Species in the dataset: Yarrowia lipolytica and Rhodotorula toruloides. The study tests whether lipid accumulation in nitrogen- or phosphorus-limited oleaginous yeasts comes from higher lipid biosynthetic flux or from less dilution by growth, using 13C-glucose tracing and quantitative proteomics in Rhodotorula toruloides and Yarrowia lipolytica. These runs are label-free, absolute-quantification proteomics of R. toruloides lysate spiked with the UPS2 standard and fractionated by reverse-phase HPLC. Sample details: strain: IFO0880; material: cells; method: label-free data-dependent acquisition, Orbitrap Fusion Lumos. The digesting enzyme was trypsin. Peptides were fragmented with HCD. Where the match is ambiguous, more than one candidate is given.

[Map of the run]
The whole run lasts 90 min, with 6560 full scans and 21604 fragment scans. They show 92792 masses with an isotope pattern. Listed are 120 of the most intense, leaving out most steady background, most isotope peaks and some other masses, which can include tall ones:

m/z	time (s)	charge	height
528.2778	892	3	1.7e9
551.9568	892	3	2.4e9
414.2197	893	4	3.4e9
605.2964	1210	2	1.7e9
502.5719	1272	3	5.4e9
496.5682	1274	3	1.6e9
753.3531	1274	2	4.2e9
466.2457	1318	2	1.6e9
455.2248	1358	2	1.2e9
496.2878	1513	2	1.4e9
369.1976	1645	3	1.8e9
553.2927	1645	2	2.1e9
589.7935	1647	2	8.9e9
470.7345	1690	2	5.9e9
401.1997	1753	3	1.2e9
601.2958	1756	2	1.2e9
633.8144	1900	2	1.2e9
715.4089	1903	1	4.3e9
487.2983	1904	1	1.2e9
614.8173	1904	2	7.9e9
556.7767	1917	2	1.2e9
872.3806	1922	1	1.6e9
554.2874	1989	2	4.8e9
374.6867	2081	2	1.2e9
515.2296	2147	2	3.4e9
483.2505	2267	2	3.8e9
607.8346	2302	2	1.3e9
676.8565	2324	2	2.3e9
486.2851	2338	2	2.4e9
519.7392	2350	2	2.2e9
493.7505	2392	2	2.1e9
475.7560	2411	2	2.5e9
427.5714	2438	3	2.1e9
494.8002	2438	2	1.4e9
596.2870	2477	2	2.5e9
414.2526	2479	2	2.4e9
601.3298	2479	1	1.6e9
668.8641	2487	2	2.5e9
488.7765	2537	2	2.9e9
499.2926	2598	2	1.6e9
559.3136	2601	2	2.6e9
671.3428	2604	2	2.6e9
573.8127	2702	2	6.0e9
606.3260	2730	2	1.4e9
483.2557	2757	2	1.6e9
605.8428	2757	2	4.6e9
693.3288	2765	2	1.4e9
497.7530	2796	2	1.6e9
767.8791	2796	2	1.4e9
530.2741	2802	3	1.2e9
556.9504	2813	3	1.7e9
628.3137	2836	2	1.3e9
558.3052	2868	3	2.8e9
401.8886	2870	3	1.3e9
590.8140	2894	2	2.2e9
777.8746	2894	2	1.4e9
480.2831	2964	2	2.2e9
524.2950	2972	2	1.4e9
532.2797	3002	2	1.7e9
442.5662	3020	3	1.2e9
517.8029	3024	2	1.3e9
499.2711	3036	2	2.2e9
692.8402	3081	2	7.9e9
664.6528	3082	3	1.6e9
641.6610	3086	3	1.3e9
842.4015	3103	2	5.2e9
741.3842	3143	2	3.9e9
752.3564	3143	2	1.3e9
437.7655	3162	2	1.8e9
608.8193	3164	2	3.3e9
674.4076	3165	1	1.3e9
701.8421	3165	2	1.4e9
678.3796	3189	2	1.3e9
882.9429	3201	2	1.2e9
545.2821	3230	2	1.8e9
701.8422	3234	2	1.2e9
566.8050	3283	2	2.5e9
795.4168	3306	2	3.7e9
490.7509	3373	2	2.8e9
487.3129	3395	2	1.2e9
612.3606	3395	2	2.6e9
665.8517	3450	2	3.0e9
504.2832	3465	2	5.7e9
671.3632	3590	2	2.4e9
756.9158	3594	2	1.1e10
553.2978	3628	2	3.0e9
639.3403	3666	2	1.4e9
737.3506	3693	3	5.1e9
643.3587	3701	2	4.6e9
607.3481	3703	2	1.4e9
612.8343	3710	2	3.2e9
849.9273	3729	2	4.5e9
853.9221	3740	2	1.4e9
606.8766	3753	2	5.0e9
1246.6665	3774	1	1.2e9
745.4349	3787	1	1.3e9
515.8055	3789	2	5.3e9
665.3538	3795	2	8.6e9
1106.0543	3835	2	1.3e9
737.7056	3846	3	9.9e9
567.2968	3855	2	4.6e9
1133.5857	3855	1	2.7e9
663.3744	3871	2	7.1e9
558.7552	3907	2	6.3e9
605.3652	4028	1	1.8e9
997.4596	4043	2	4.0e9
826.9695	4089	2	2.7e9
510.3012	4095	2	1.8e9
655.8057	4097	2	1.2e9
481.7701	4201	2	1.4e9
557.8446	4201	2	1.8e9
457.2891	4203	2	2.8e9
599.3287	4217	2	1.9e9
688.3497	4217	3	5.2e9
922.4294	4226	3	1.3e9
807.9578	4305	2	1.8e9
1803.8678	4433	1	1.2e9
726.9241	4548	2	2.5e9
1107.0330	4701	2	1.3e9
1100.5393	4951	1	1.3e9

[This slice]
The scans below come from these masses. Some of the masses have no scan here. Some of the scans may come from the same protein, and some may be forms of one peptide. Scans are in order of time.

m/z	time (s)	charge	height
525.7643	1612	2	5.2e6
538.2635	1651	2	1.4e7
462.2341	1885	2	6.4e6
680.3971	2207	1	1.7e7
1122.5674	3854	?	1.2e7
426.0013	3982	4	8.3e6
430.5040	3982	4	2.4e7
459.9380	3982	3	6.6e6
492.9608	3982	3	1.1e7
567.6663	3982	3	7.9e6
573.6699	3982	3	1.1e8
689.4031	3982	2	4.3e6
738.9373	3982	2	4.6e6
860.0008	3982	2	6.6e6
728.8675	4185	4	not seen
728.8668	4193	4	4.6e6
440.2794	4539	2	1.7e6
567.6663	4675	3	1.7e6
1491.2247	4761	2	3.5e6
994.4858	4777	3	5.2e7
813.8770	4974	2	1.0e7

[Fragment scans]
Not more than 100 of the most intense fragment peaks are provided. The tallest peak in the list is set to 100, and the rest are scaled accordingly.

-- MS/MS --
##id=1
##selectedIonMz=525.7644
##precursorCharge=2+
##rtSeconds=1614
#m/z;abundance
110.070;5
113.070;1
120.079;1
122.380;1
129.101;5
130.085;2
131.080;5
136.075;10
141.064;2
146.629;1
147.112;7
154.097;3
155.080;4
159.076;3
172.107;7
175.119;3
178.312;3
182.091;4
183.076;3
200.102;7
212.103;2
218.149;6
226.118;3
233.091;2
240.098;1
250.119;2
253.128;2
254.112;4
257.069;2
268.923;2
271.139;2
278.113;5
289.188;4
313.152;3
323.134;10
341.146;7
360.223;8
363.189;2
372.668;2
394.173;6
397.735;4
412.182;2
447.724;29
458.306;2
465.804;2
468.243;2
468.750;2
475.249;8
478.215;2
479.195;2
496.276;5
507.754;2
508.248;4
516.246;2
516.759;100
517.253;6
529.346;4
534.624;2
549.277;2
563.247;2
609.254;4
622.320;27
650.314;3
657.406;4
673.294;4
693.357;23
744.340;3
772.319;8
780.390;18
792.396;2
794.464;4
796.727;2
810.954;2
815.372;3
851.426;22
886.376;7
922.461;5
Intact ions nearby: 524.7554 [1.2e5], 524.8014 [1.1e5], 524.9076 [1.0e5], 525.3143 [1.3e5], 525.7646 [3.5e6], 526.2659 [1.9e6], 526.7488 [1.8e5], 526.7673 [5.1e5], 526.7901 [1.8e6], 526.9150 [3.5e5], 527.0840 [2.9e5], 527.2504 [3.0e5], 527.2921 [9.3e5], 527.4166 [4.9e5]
Candidate sequences:
1. QAASAFDAAAK, 0.99
From: Chromatin-remodeling ATPase INO80 (FGENESH: predicted gene_5.318, A0A0K3CEC2)
What each peak is:
- 516.759: prec-H2O^2
- 622.320: y6
- 693.357: y7
- 851.426: y9
- 780.390: y8
- 475.249: y5
- 360.223: y4
- 147.112: y1
- 341.146: b4-NH3
- 200.102: b2
- 172.107: a2
- 517.253: prec-NH3^2
- 218.149: y2
- 922.461: y10
- 129.101: y1-H2O
- 131.080: int(AS-CO)
- 182.091: b2-H2O
- 673.294: b7-H2O
- 289.188: y3
- 254.112: b3-NH3
- 815.372: b9-H2O
- 159.076: int(AS)
- 744.340: b8-H2O
- 183.076: b2-NH3
- 253.128: b3-H2O
- 271.139: b3
- 130.085: y1-NH3
- 141.064: int(AS-H2O)
- 412.182: b5-NH3
- 120.079: immonium F

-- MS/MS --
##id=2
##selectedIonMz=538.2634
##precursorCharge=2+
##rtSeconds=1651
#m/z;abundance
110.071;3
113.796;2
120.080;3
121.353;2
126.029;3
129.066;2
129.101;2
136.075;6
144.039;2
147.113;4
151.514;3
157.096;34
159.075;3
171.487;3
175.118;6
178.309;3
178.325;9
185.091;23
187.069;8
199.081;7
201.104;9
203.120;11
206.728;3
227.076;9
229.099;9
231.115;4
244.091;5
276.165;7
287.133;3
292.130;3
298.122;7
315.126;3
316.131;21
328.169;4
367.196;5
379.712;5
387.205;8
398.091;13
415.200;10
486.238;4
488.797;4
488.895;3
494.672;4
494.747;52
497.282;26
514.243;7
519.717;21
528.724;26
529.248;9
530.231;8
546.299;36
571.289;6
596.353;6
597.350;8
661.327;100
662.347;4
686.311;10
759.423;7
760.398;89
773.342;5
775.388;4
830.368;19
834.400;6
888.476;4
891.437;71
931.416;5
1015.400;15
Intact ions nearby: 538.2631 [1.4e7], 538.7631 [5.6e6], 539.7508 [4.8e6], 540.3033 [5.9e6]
Candidate sequences:
1. SPMVDGNVTR, 0.99
From: Adenine DNA glycosylase (FGENESH: predicted gene_3.528, A0A0K3CG95)
What each peak is:
- 661.327: y6
- 760.398: y7
- 891.437: y8
- 494.747: y9^2
- 546.299: y5
- 157.096: a2
- 185.091: b2
- 316.131: b3
- 203.120: int(MV-CO)
- 415.200: b4
- 229.099: int(PM)
- 201.104: int(PM-CO)
- 387.205: a4
- 530.231: b5
- 276.165: y2
- 298.122: b3-H2O
- 175.118: y1
- 486.238: y9-NH3^2
- 328.169: int(PMV)
- 231.115: int(MV)

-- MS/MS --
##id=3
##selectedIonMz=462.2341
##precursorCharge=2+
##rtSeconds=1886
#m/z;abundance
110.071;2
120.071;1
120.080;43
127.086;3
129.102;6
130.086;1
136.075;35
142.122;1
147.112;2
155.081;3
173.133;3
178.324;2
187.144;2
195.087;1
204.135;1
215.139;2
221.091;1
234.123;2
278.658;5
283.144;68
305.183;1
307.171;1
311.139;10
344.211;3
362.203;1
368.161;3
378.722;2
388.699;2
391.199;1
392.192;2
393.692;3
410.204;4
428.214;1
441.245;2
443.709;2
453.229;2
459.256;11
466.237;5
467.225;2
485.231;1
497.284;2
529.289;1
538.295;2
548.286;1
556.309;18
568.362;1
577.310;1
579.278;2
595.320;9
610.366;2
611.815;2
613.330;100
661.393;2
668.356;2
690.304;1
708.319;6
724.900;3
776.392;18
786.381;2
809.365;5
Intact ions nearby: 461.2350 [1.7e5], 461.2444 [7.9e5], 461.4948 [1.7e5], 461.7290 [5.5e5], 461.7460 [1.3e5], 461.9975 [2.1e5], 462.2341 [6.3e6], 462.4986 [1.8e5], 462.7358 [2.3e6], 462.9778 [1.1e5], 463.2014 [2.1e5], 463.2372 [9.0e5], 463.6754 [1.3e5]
Candidate sequences:
1. FYGPPGTGK, 0.99
From: RHTO0S01e14246g1_1 (RHTO0S_01e14246g, A0A061AEV6)
What each peak is:
- 613.330: y7
- 283.144: a2
- 120.080: immonium F
- 136.075: immonium Y
- 776.392: y8
- 556.309: y6
- 459.256: y5
- 311.139: b2
- 595.320: y7-H2O
- 129.102: y1-H2O
- 278.658: y6^2
- 410.204: int(PPGTG)
- 127.086: int(GP-CO)
- 368.161: b3
- 155.081: int(GP)
- 453.229: prec-H2O^2
- 538.295: y6-H2O
- 441.245: y5-H2O
- 147.112: y1
- 388.699: y8^2
- 130.086: y1-NH3
- 305.183: y3
- 221.091: int(YG)
- 307.171: y7^2
- 362.203: y4
- 204.135: y2

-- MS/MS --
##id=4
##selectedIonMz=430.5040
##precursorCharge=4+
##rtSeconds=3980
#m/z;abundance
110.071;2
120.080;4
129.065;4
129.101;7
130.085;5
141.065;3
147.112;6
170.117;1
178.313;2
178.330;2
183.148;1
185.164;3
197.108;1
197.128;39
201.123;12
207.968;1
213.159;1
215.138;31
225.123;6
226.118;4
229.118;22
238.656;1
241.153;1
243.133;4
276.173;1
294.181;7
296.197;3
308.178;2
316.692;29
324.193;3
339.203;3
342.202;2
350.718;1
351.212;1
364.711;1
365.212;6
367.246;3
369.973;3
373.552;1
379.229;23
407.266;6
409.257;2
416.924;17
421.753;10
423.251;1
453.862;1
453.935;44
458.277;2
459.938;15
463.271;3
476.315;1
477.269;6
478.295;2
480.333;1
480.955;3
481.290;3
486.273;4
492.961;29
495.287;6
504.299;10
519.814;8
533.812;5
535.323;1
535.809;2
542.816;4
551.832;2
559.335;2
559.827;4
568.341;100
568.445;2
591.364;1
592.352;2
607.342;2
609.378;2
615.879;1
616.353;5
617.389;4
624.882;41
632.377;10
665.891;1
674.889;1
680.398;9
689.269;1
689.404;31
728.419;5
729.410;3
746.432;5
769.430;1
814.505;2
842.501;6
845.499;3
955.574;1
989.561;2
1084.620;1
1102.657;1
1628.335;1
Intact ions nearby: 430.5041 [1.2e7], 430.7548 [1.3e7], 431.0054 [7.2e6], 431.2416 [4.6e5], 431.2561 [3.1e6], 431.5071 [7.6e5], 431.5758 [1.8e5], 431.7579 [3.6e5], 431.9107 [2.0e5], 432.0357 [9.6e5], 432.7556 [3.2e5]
Candidate sequences:
1. ELVELPLRHPQLFK, 0.99
From: RHTO0S01e14246g1_1 (RHTO0S_01e14246g, A0A061AEV6)
What each peak is:
- 568.341: y9^2
- 624.882: y10^2
- 215.138: a2
- 689.404: y11^2
- 316.692: y5^2
- 492.961: y12^3
- 379.229: y9^3
- 229.118: int(VE)
- 416.924: y10^3
- 459.938: y11^3
- 201.123: int(VE-CO)
- 632.377: y5
- 680.398: y11-H2O^2
- 519.814: y8^2
- 294.181: y2
- 129.101: y1-H2O
- 147.112: y1
- 225.123: b2-H2O
- 407.266: y3
- 130.085: y1-NH3
- 243.133: b2
- 486.273: int(PQLF)
- 559.827: y9-NH3^2
- 226.118: int(PQ)
- 120.080: immonium F
- 324.193: b3-H2O
- 367.246: int(PLR)
- 463.271: y7^2
- 729.410: int(PLRHPQ)
- 185.164: int(LV-CO)
- 339.203: int(PQL)
- 369.973: y12^4
- 308.178: y5-NH3^2
- 110.071: immonium H
- 342.202: b3
- 535.323: y4
- 769.430: y6
- 213.159: int(LV)
- 276.173: y2-H2O

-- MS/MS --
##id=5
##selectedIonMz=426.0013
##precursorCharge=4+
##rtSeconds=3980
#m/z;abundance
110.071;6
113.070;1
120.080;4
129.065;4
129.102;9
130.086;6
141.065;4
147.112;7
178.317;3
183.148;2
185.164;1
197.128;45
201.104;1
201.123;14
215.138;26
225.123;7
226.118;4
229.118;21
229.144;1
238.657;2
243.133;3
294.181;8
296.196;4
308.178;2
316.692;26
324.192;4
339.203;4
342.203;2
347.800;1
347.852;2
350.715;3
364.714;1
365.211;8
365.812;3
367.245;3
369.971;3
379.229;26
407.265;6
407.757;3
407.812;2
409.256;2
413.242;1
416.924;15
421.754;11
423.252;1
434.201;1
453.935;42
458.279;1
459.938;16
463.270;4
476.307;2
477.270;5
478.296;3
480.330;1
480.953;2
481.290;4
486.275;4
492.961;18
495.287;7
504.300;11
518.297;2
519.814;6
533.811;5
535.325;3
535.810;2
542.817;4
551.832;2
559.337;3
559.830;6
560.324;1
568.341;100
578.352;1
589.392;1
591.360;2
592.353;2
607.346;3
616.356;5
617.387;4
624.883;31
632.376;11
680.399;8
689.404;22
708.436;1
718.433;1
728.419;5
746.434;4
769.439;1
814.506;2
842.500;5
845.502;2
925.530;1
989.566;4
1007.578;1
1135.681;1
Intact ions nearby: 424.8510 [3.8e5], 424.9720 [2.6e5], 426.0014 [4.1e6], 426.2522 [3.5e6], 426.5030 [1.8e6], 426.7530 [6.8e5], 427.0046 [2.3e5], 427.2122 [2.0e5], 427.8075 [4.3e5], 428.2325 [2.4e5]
Compared with scan 4, the neutral mass is about 18.01 Da lighter. Shared peaks include that scan's y9^2, y9^3, y10^2, y10^3, y11^2, y11^3, y12^3 and y12^4. Moved by the same mass: that scan's b2 to 225.123, b3 to 324.192.
Candidate sequences:
1. (pyro)-ELVELPLRHPQLFK, 0.55
From: RHTO0S01e14246g1_1 (RHTO0S_01e14246g, A0A061AEV6), if the peptide is right
What each peak is:
- 568.341: y9^2
- 197.128: a2
- 624.883: y10^2
- 316.692: y5^2
- 379.229: y9^3
- 215.138: int(EL-CO)
- 689.404: y11^2
- 229.118: int(VE)
- 492.961: y12^3
- 459.938: y11^3
- 416.924: y10^3
- 201.123: int(VE-CO)
- 632.376: y5
- 504.300: int(PLRH)
- 129.102: y1-H2O
- 680.399: y11-H2O^2
- 294.181: y2
- 225.123: b2
- 147.112: y1
- 519.814: y8^2
- 130.086: y1-NH3
- 559.830: y9-NH3^2
- 110.071: immonium H
- 407.265: y3
- 120.080: immonium F
- 339.203: int(PQL)
- 226.118: int(PQ)
- 296.196: a3
- 324.192: b3
- 463.270: y7^2
- 369.971: y12^4
- 367.245: int(PLR)
- 535.325: y4
- 243.133: int(EL)
- 308.178: y5-NH3^2
- 518.297: y4-NH3
- 342.203: int(LVE)
- 769.439: y6
- 925.530: y7
- 480.330: int(LPLR)
- 1135.681: y9

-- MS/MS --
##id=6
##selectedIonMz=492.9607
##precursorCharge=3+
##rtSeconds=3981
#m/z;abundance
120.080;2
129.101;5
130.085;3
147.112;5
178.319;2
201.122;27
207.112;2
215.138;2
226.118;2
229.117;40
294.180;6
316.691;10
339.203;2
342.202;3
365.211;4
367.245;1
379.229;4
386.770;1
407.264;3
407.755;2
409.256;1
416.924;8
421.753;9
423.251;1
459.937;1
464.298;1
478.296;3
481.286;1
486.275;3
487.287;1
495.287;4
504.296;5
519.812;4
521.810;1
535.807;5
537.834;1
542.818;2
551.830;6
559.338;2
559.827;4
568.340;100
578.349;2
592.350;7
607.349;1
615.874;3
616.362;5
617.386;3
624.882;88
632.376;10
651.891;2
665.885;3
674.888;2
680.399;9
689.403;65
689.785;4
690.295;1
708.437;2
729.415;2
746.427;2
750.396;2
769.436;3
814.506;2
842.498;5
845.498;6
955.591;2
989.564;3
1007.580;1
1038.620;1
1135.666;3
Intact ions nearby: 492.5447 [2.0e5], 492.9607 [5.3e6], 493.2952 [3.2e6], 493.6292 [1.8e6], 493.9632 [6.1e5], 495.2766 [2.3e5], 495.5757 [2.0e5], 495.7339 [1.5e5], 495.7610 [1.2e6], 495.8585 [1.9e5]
Against scan 4, the neutral mass is about 242.13 Da lighter. The two peak together, so the shorter may have broken off the longer in the ion source. Shared peaks include scan 4's y6, y8^2, y9^2, y9^3, y10^2, y10^3, y11^2 and y11^3.
Candidate sequences:
1. VELPLRHPQLFK, 0.99
From: RHTO0S01e14246g1_1 (RHTO0S_01e14246g, A0A061AEV6)
What each peak is:
- 568.340: y9^2
- 624.882: y10^2
- 689.403: y11^2
- 229.117: b2
- 201.122: a2
- 316.691: y5^2
- 632.376: y5
- 680.399: y11-H2O^2
- 416.924: y10^3
- 592.350: b10^2
- 845.498: b7
- 294.180: y2
- 129.101: y1-H2O
- 535.807: b9^2
- 147.112: y1
- 616.362: y10-NH3^2
- 559.827: y9-NH3^2
- 379.229: y9^3
- 519.812: y8^2
- 407.264: y3
- 342.202: b3
- 665.885: b11^2
- 130.085: y1-NH3
- 1135.666: y9
- 769.436: y6
- 120.080: immonium F
- 708.437: b6
- 226.118: int(PQ)
- 339.203: int(PQL)
- 729.415: int(PLRHPQ)
- 487.287: prec-NH3^3
- 1038.620: y8
- 459.937: y11^3
- 423.251: b7^2
- 367.245: int(PLR)

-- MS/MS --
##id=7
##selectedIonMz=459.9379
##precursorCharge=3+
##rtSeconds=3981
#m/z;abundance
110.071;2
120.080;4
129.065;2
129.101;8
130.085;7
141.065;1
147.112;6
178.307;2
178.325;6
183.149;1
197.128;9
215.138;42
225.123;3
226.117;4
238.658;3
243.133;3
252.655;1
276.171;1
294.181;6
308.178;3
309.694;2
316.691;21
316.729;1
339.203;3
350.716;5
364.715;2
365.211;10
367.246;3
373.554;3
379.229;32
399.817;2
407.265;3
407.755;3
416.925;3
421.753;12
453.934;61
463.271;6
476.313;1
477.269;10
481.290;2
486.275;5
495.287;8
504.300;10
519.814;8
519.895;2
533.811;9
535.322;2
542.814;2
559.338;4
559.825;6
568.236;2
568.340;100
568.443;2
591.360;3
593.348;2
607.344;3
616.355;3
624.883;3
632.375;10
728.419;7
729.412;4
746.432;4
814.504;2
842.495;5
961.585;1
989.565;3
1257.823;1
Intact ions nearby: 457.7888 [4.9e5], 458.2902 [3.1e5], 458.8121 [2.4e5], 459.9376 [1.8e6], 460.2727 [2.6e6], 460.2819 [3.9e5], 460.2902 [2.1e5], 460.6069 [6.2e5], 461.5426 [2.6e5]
Relative to scan 6, this peptide measures about 99.07 Da lighter. The two peak together, so the shorter may have broken off the longer in the ion source. Recurring here: scan 6's y3, y5, y5^2, y8^2, y9^2, y9^3, y10^2 and y10^3. Shifted by that mass, divided by the ion's charge: that scan's b3 to 243.133 (b2 here), b7 to 746.432 (b6 here), b9^2 to 486.275 (b8^2 here), b10^2 to 542.814 (b9^2 here), b11^2 to 616.355 (b10^2 here).
Candidate sequences:
1. ELPLRHPQLFK, 0.99
From: RHTO0S01e14246g1_1 (RHTO0S_01e14246g, A0A061AEV6)
What each peak is:
- 568.340: y9^2
- 453.934: prec-H2O^3
- 215.138: a2
- 379.229: y9^3
- 316.691: y5^2
- 477.269: b8-H2O^2
- 504.300: int(PLRH)
- 632.375: y5
- 533.811: b9-H2O^2
- 519.814: y8^2
- 129.101: y1-H2O
- 728.419: b6-H2O
- 130.085: y1-NH3
- 294.181: y2
- 463.271: y7^2
- 559.825: y9-NH3^2
- 147.112: y1
- 486.275: b8^2
- 120.080: immonium F
- 729.412: int(PLRHPQ)
- 746.432: b6
- 226.117: int(PQ)
- 407.265: y3
- 243.133: b2
- 339.203: int(PQL)
- 616.355: b10^2
- 225.123: b2-H2O
- 416.925: y10^3
- 308.178: y5-NH3^2
- 591.360: b5-H2O
- 607.344: b10-H2O^2
- 624.883: y10^2
- 367.246: int(PLR)
- 110.071: immonium H
- 542.814: b9^2
- 364.715: b6-H2O^2
- 535.322: y4
- 276.171: y2-H2O

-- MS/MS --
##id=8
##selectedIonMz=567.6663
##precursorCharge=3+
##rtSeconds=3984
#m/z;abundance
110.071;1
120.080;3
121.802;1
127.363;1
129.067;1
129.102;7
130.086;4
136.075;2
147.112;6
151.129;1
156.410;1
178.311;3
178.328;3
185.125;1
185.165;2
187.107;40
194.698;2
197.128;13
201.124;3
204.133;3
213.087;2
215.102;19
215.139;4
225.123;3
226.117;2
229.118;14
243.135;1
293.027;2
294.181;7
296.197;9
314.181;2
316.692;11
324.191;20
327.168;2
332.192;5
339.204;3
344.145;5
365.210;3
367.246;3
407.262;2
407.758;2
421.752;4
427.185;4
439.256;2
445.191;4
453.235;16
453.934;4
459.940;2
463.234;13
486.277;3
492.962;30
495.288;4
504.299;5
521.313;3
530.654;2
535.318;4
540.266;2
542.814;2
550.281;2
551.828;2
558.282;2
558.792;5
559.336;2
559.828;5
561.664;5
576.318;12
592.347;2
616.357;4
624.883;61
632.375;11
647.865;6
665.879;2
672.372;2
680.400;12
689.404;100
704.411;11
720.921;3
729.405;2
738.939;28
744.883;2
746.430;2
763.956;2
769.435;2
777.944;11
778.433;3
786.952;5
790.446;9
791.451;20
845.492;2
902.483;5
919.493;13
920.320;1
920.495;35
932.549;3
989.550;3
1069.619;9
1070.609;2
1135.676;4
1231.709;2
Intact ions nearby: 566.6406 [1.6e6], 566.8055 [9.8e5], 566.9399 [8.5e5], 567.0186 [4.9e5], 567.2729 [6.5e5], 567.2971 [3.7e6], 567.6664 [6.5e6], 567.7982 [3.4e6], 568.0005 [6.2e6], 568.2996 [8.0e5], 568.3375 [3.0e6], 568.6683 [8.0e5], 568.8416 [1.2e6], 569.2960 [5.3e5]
Compared with scan 4, this peptide measures about 18.01 Da lighter. The peaks in common include scan 4's y4, y5, y5^2, y6, y10^2, y11^2, y11^3 and y12^3. Moved by the same mass: that scan's b2 to 225.123, b3 to 324.191.
Candidate sequences:
1. (pyro)-ELVELPLRHPQLFK, 0.75
From: RHTO0S01e14246g1_1 (RHTO0S_01e14246g, A0A061AEV6), if the peptide is right
What each peak is:
- 689.404: y11^2
- 624.883: y10^2
- 492.962: y12^3
- 738.939: y12^2
- 324.191: b3
- 453.235: b4
- 229.118: int(VE)
- 197.128: a2
- 680.400: y11-H2O^2
- 632.375: y5
- 777.944: b13^2
- 316.692: y5^2
- 704.411: b12^2
- 1069.619: b9
- 296.197: a3
- 294.181: y2
- 129.102: y1-H2O
- 147.112: y1
- 647.865: b11^2
- 561.664: prec-H2O^3
- 559.828: y9-NH3^2
- 130.086: y1-NH3
- 215.139: int(EL-CO)
- 535.318: y4
- 1135.676: y9
- 367.246: int(PLR)
- 120.080: immonium F
- 932.549: b8
- 204.133: y3^2
- 225.123: b2
- 339.204: int(PQL)
- 201.124: int(VE-CO)
- 226.117: int(PQ)
- 769.435: y6
- 530.654: y13^3
- 439.256: int(VELP)
- 459.940: y11^3
- 407.262: y3
- 243.135: int(EL)
- 110.071: immonium H

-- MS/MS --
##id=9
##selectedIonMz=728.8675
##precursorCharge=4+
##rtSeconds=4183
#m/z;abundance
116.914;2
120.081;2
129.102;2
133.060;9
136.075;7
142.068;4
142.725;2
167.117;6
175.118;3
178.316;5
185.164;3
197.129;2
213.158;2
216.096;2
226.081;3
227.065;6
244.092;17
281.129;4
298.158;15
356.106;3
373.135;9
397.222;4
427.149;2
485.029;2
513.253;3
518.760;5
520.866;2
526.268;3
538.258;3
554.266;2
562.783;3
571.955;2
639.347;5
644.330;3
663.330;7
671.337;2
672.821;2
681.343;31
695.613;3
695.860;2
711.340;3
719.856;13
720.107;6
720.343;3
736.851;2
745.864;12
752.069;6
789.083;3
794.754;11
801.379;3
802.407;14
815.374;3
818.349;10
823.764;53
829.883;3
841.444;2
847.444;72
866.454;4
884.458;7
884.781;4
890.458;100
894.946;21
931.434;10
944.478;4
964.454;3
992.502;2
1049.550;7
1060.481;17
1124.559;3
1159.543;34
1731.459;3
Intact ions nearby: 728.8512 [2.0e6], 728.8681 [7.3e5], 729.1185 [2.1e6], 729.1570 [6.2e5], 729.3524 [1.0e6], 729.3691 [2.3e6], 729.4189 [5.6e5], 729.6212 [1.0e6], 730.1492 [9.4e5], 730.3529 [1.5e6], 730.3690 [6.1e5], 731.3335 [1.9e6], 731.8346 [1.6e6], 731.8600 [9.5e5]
Candidate sequences:
1. DQEASQRPLVGQLEPLDNLRDEYAR, 0.99
From: ubiquitinyl hydrolase 1 (AAT19DRAFT_10555, A0A2S9ZZ36)
What each peak is:
- 890.458: y23^3
- 847.444: y22^3
- 823.764: y21^3
- 681.343: y11^2
- 894.946: y15^2
- 244.092: b2
- 802.407: y13^2
- 745.864: y12^2
- 794.754: y20^3
- 373.135: b3
- 1049.550: y18^2
- 136.075: immonium Y
- 752.069: y19^3
- 227.065: b2-NH3
- 518.760: y8^2
- 944.478: y16^2
- 185.164: int(LV-CO)
- 1124.559: b10
- 226.081: b2-H2O
- 562.783: b10^2
- 175.118: y1
- 538.258: y4
- 356.106: b3-NH3
- 513.253: b9^2
- 216.096: a2
- 992.502: y17-NH3^2
- 427.149: b4-NH3
- 213.158: int(LV)

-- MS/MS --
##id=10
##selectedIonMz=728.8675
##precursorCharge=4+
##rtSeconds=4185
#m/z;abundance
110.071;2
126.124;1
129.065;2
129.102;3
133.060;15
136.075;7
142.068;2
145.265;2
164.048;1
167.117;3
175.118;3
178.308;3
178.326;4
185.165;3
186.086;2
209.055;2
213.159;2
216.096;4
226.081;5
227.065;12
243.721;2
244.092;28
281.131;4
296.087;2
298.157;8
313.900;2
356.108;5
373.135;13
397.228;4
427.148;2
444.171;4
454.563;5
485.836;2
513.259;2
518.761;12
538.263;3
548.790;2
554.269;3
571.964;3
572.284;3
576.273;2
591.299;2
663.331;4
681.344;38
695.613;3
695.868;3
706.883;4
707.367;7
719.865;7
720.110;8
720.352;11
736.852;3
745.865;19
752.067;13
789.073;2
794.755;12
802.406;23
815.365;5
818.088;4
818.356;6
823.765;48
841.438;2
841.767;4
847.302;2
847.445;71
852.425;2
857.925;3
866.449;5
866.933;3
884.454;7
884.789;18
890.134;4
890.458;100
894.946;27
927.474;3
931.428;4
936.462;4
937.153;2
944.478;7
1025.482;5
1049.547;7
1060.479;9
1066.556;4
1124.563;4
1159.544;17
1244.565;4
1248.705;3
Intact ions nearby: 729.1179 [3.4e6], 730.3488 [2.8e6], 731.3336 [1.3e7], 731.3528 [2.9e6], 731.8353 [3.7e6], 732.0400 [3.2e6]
The same precursor as scan 9 and at about the same time. Recurring here: scan 9's y15^2, y16^2, y18^2, y19^3, y20^3, y21^3, y22^3 and y23^3.
Candidate sequences:
1. DQEASQRPLVGQLEPLDNLRDEYAR, 0.99
From: ubiquitinyl hydrolase 1 (AAT19DRAFT_10555, A0A2S9ZZ36)
What each peak is:
- 890.458: y23^3
- 847.445: y22^3
- 823.765: y21^3
- 681.344: y11^2
- 244.092: b2
- 894.946: y15^2
- 802.406: y13^2
- 745.865: y12^2
- 752.067: y19^3
- 373.135: b3
- 518.761: y8^2
- 794.755: y20^3
- 227.065: b2-NH3
- 136.075: immonium Y
- 1049.547: y18^2
- 944.478: y16^2
- 454.563: y11^3
- 356.108: b3-NH3
- 815.365: b7
- 226.081: b2-H2O
- 444.171: b4
- 1124.563: b10
- 216.096: a2
- 175.118: y1
- 736.852: y12-H2O^2
- 538.263: y4
- 185.165: int(LV-CO)
- 554.269: b10-NH3^2
- 857.925: y14-NH3^2
- 576.273: y9^2
- 427.148: b4-NH3
- 213.159: int(LV)
- 591.299: b11^2
- 513.259: b9^2
- 186.086: int(GQ)

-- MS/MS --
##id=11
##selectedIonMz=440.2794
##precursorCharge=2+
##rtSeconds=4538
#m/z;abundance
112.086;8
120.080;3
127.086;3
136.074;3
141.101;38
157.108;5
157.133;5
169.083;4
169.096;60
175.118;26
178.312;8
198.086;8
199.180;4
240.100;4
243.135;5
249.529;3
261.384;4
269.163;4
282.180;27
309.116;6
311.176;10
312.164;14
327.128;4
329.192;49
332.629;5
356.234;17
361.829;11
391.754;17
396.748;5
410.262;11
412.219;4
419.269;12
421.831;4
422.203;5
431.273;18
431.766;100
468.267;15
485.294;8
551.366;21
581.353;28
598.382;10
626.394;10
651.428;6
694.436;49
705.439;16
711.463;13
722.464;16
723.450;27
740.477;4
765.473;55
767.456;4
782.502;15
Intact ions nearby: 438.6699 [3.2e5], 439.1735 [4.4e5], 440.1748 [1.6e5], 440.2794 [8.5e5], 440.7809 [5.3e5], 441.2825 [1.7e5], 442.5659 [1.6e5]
Candidate sequences:
1. PALLRPGR, 0.80
2. PALIRPGR, 0.20
These differ only by I and L, which have the same mass.
From: RHTO0S01e14246g1_1 (RHTO0S_01e14246g, A0A061AEV6)
What each peak is, taking the likeliest candidate:
- 431.766: prec-NH3^2
- 169.096: b2
- 765.473: y7-NH3
- 329.192: y3
- 694.436: y6-NH3
- 141.101: a2
- 581.353: y5-NH3
- 282.180: b3
- 175.118: y1
- 551.366: b5
- 431.273: prec-H2O^2
- 356.234: y6^2
- 391.754: y7^2
- 705.439: b7
- 782.502: y7
- 468.267: y4-NH3
- 312.164: y3-NH3
- 711.463: y6
- 598.382: y5
- 485.294: y4
- 112.086: immonium R-NH3
- 157.108: y1-H2O

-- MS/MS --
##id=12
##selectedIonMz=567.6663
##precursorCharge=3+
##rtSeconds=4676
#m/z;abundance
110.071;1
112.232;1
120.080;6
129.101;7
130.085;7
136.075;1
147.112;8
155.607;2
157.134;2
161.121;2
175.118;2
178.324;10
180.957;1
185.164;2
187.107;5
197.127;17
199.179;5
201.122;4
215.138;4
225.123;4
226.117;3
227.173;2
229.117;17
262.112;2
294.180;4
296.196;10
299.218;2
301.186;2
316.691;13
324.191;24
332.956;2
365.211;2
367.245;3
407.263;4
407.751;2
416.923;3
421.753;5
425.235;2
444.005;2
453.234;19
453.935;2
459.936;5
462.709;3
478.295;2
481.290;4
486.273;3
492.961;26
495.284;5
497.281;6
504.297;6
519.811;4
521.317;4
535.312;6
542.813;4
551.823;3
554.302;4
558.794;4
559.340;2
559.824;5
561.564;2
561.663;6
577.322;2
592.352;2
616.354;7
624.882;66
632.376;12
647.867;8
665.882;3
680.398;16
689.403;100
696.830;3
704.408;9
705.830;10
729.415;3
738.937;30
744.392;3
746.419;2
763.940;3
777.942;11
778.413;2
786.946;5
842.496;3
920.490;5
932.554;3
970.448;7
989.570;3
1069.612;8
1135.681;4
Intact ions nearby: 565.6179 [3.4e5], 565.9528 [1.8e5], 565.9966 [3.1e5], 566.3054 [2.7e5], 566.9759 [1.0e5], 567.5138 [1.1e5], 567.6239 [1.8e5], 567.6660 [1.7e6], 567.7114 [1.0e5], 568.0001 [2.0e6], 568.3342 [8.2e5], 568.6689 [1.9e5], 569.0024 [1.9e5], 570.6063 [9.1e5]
Against scan 4, this peptide measures about 18.01 Da lighter. The peaks in common include that scan's y3, y5, y5^2, y8^2, y10^2, y11^2, y11^3 and y12^3. Moved by the same mass: that scan's b2 to 225.123, b3 to 324.191.
Candidate sequences:
1. (pyro)-ELVELPLRHPQLFK, 0.75
From: RHTO0S01e14246g1_1 (RHTO0S_01e14246g, A0A061AEV6), if the peptide is right
What each peak is:
- 689.403: y11^2
- 624.882: y10^2
- 738.937: y12^2
- 492.961: y12^3
- 324.191: b3
- 453.234: b4
- 229.117: int(VE)
- 197.127: a2
- 680.398: y11-H2O^2
- 316.691: y5^2
- 632.376: y5
- 777.942: b13^2
- 296.196: a3
- 704.408: b12^2
- 1069.612: b9
- 147.112: y1
- 647.867: b11^2
- 129.101: y1-H2O
- 130.085: y1-NH3
- 561.663: prec-H2O^3
- 120.080: immonium F
- 535.312: b9^2
- 459.936: y11^3
- 559.824: y9-NH3^2
- 201.122: int(VE-CO)
- 1135.681: y9
- 519.811: y8^2
- 294.180: y2
- 407.263: y3
- 225.123: b2
- 932.554: b8
- 729.415: int(PLRHPQ)
- 486.273: int(PQLF)
- 367.245: int(PLR)
- 226.117: int(PQ)
- 425.235: a4
- 110.071: immonium H

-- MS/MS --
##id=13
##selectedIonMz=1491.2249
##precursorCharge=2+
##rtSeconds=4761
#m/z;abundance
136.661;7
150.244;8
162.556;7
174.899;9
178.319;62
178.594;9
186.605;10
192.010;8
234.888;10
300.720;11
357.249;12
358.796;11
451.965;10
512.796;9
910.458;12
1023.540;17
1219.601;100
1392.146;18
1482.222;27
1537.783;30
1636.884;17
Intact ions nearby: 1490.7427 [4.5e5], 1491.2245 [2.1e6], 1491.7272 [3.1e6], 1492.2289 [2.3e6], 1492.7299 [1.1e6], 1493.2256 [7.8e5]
Candidate sequences:
1. VVETDPAEYC(nem)IVAQDTVIHTEGEPIK, 0.90
From: RHTO0S01e14246g1_1 (RHTO0S_01e14246g, A0A061AEV6)
What each peak is:
- 1219.601: y21^2
- 1537.783: y14
- 1482.222: prec-H2O^2
- 1392.146: y24^2
- 1636.884: y15
- 1023.540: y9
- 910.458: y8
- 357.249: y3

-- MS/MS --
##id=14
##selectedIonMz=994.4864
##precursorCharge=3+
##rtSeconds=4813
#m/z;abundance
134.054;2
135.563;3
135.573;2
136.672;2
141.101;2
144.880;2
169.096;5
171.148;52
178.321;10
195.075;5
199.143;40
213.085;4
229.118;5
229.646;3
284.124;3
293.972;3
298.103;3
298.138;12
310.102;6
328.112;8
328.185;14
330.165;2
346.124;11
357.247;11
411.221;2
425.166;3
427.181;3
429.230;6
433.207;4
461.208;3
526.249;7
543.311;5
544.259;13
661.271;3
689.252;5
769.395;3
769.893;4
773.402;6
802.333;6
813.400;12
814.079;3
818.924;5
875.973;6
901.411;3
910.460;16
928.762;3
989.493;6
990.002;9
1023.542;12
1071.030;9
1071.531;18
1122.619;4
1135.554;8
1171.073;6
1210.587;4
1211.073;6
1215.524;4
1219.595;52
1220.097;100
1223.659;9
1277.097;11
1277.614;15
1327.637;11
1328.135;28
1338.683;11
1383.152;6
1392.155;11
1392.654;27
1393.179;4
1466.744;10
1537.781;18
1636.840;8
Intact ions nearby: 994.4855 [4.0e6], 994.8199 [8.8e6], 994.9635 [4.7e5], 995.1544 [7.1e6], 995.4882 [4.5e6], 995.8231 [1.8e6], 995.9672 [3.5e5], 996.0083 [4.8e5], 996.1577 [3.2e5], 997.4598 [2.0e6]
Same neutral mass as scan 13, at another charge. Recurring here: that scan's y3, y8, y9, y14, y21^2 and y24^2.
Candidate sequences:
1. VVETDPAEYC(nem)IVAQDTVIHTEGEPIK, 0.99
From: RHTO0S01e14246g1_1 (RHTO0S_01e14246g, A0A061AEV6)
What each peak is:
- 1220.097: y21^2 isotope
- 1219.595: y21^2
- 171.148: a2
- 199.143: b2
- 1328.135: y23^2 isotope
- 1392.654: y24^2 isotope
- 1537.781: y14
- 1071.531: y18^2 isotope
- 910.460: y8
- 328.185: b3
- 544.259: b5
- 1023.542: y9
- 298.138: int(PAE)
- 1327.637: y23^2
- 1392.155: y24^2
- 1338.683: y12
- 346.124: int(ETD)
- 1277.097: y22^2
- 357.247: y3
- 1466.744: y13
- 1223.659: y11
- 1071.030: y18^2
- 990.002: y17^2 isotope
- 1135.554: y19^2
- 328.112: int(ETD-H2O)
- 1636.840: y15
- 526.249: b5-H2O
- 1211.073: b21-H2O^2
- 989.493: y17^2
- 1383.152: y24-H2O^2
- 1171.073: y20^2
- 429.230: b4
- 773.402: y7
- 169.096: int(PA)
- 818.924: y15^2
- 543.311: y5
- 229.118: int(VE)
- 1210.587: y21-H2O^2
- 769.893: y14^2 isotope
- 213.085: int(DP)
- 1122.619: y10
- 769.395: y14^2
- 284.124: int(DPA)
- 411.221: b4-H2O
- 330.165: int(VET)
- 141.101: int(PA-CO)

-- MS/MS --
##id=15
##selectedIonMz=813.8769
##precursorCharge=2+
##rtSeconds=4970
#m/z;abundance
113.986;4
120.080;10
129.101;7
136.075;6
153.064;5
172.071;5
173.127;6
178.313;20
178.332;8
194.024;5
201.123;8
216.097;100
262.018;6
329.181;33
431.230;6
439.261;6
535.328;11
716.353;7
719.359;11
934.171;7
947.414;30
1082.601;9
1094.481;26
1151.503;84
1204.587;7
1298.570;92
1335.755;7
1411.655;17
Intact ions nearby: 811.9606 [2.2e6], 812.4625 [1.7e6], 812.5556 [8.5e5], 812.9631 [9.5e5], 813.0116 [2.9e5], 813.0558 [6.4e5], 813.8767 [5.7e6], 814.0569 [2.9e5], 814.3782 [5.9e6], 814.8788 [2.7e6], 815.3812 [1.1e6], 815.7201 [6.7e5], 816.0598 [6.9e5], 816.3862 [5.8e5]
Candidate sequences:
1. TNIFGFC(nem)ASDDLAK, 0.90
From: BY PROTMAP: gi|472580555|gb|EMS18347.1| carboxylesterase type B [Rhodosporidium toruloides NP11] gi|647401877|emb|CDR48232.1| RHTO0S16e04104g1_1 [Rhodosporidium toruloides] (FGENESH: predicted gene_6.322, A0A0K3CCQ5)
What each peak is:
- 216.097: b2
- 1298.570: y11
- 1151.503: y10
- 329.181: b3
- 947.414: y8
- 1094.481: y9
- 1411.655: y12
- 719.359: y7
- 120.080: immonium F
- 201.123: y2-NH3
- 129.101: y1-H2O

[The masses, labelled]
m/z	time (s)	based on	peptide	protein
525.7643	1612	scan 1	QAASAFDAAAK	Chromatin-remodeling ATPase INO80 (A0A0K3CEC2)
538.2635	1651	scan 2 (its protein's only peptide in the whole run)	SPMVDGNVTR	Adenine DNA glycosylase (A0A0K3CG95) (rests on one peptide)
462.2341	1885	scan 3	FYGPPGTGK	RHTO0S01e14246g1_1 (A0A061AEV6)
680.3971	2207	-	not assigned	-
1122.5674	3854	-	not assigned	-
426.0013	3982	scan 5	(pyro)-ELVELPLRHPQLFK (uncertain)	RHTO0S01e14246g1_1 (A0A061AEV6), if the peptide is right
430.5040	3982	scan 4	ELVELPLRHPQLFK	RHTO0S01e14246g1_1 (A0A061AEV6)
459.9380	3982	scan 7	ELPLRHPQLFK	RHTO0S01e14246g1_1 (A0A061AEV6)
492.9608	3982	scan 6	VELPLRHPQLFK	RHTO0S01e14246g1_1 (A0A061AEV6)
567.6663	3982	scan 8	(pyro)-ELVELPLRHPQLFK (uncertain)	RHTO0S01e14246g1_1 (A0A061AEV6), if the peptide is right
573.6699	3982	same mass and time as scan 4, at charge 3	ELVELPLRHPQLFK	RHTO0S01e14246g1_1 (A0A061AEV6)
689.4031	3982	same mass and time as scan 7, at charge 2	ELPLRHPQLFK	RHTO0S01e14246g1_1 (A0A061AEV6)
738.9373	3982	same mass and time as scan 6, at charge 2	VELPLRHPQLFK	RHTO0S01e14246g1_1 (A0A061AEV6)
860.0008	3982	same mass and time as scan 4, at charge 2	ELVELPLRHPQLFK	RHTO0S01e14246g1_1 (A0A061AEV6)
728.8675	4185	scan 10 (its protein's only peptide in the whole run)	DQEASQRPLVGQLEPLDNLRDEYAR	ubiquitinyl hydrolase 1 (A0A2S9ZZ36) (rests on one peptide)
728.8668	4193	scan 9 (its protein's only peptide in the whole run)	DQEASQRPLVGQLEPLDNLRDEYAR	ubiquitinyl hydrolase 1 (A0A2S9ZZ36) (rests on one peptide)
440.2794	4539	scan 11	PALLRPGR (I or L uncertain)	RHTO0S01e14246g1_1 (A0A061AEV6)
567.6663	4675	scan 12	(pyro)-ELVELPLRHPQLFK (uncertain)	RHTO0S01e14246g1_1 (A0A061AEV6), if the peptide is right
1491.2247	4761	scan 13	VVETDPAEYC(nem)IVAQDTVIHTEGEPIK	RHTO0S01e14246g1_1 (A0A061AEV6)
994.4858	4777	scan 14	VVETDPAEYC(nem)IVAQDTVIHTEGEPIK	RHTO0S01e14246g1_1 (A0A061AEV6)
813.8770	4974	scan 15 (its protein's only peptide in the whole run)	TNIFGFC(nem)ASDDLAK	BY PROTMAP: gi|472580555|gb|EMS18347.1| carboxylesterase type B [Rhodosporidium toruloides NP11] gi|647401877|emb|CDR48232.1| RHTO0S16e04104g1_1 [Rhodosporidium toruloides] (A0A0K3CCQ5) (rests on one peptide)

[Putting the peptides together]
- Scans 3, 4, 6, 7, 11, 13 and 14: 6 peptides of RHTO0S01e14246g1_1 (RHTO0S_01e14246g, A0A061AEV6). These scans cover residues 167-192, 220-233, 518-526 and 634-641 of its 823 residues. Scans 5, 8 and 12 may belong here too.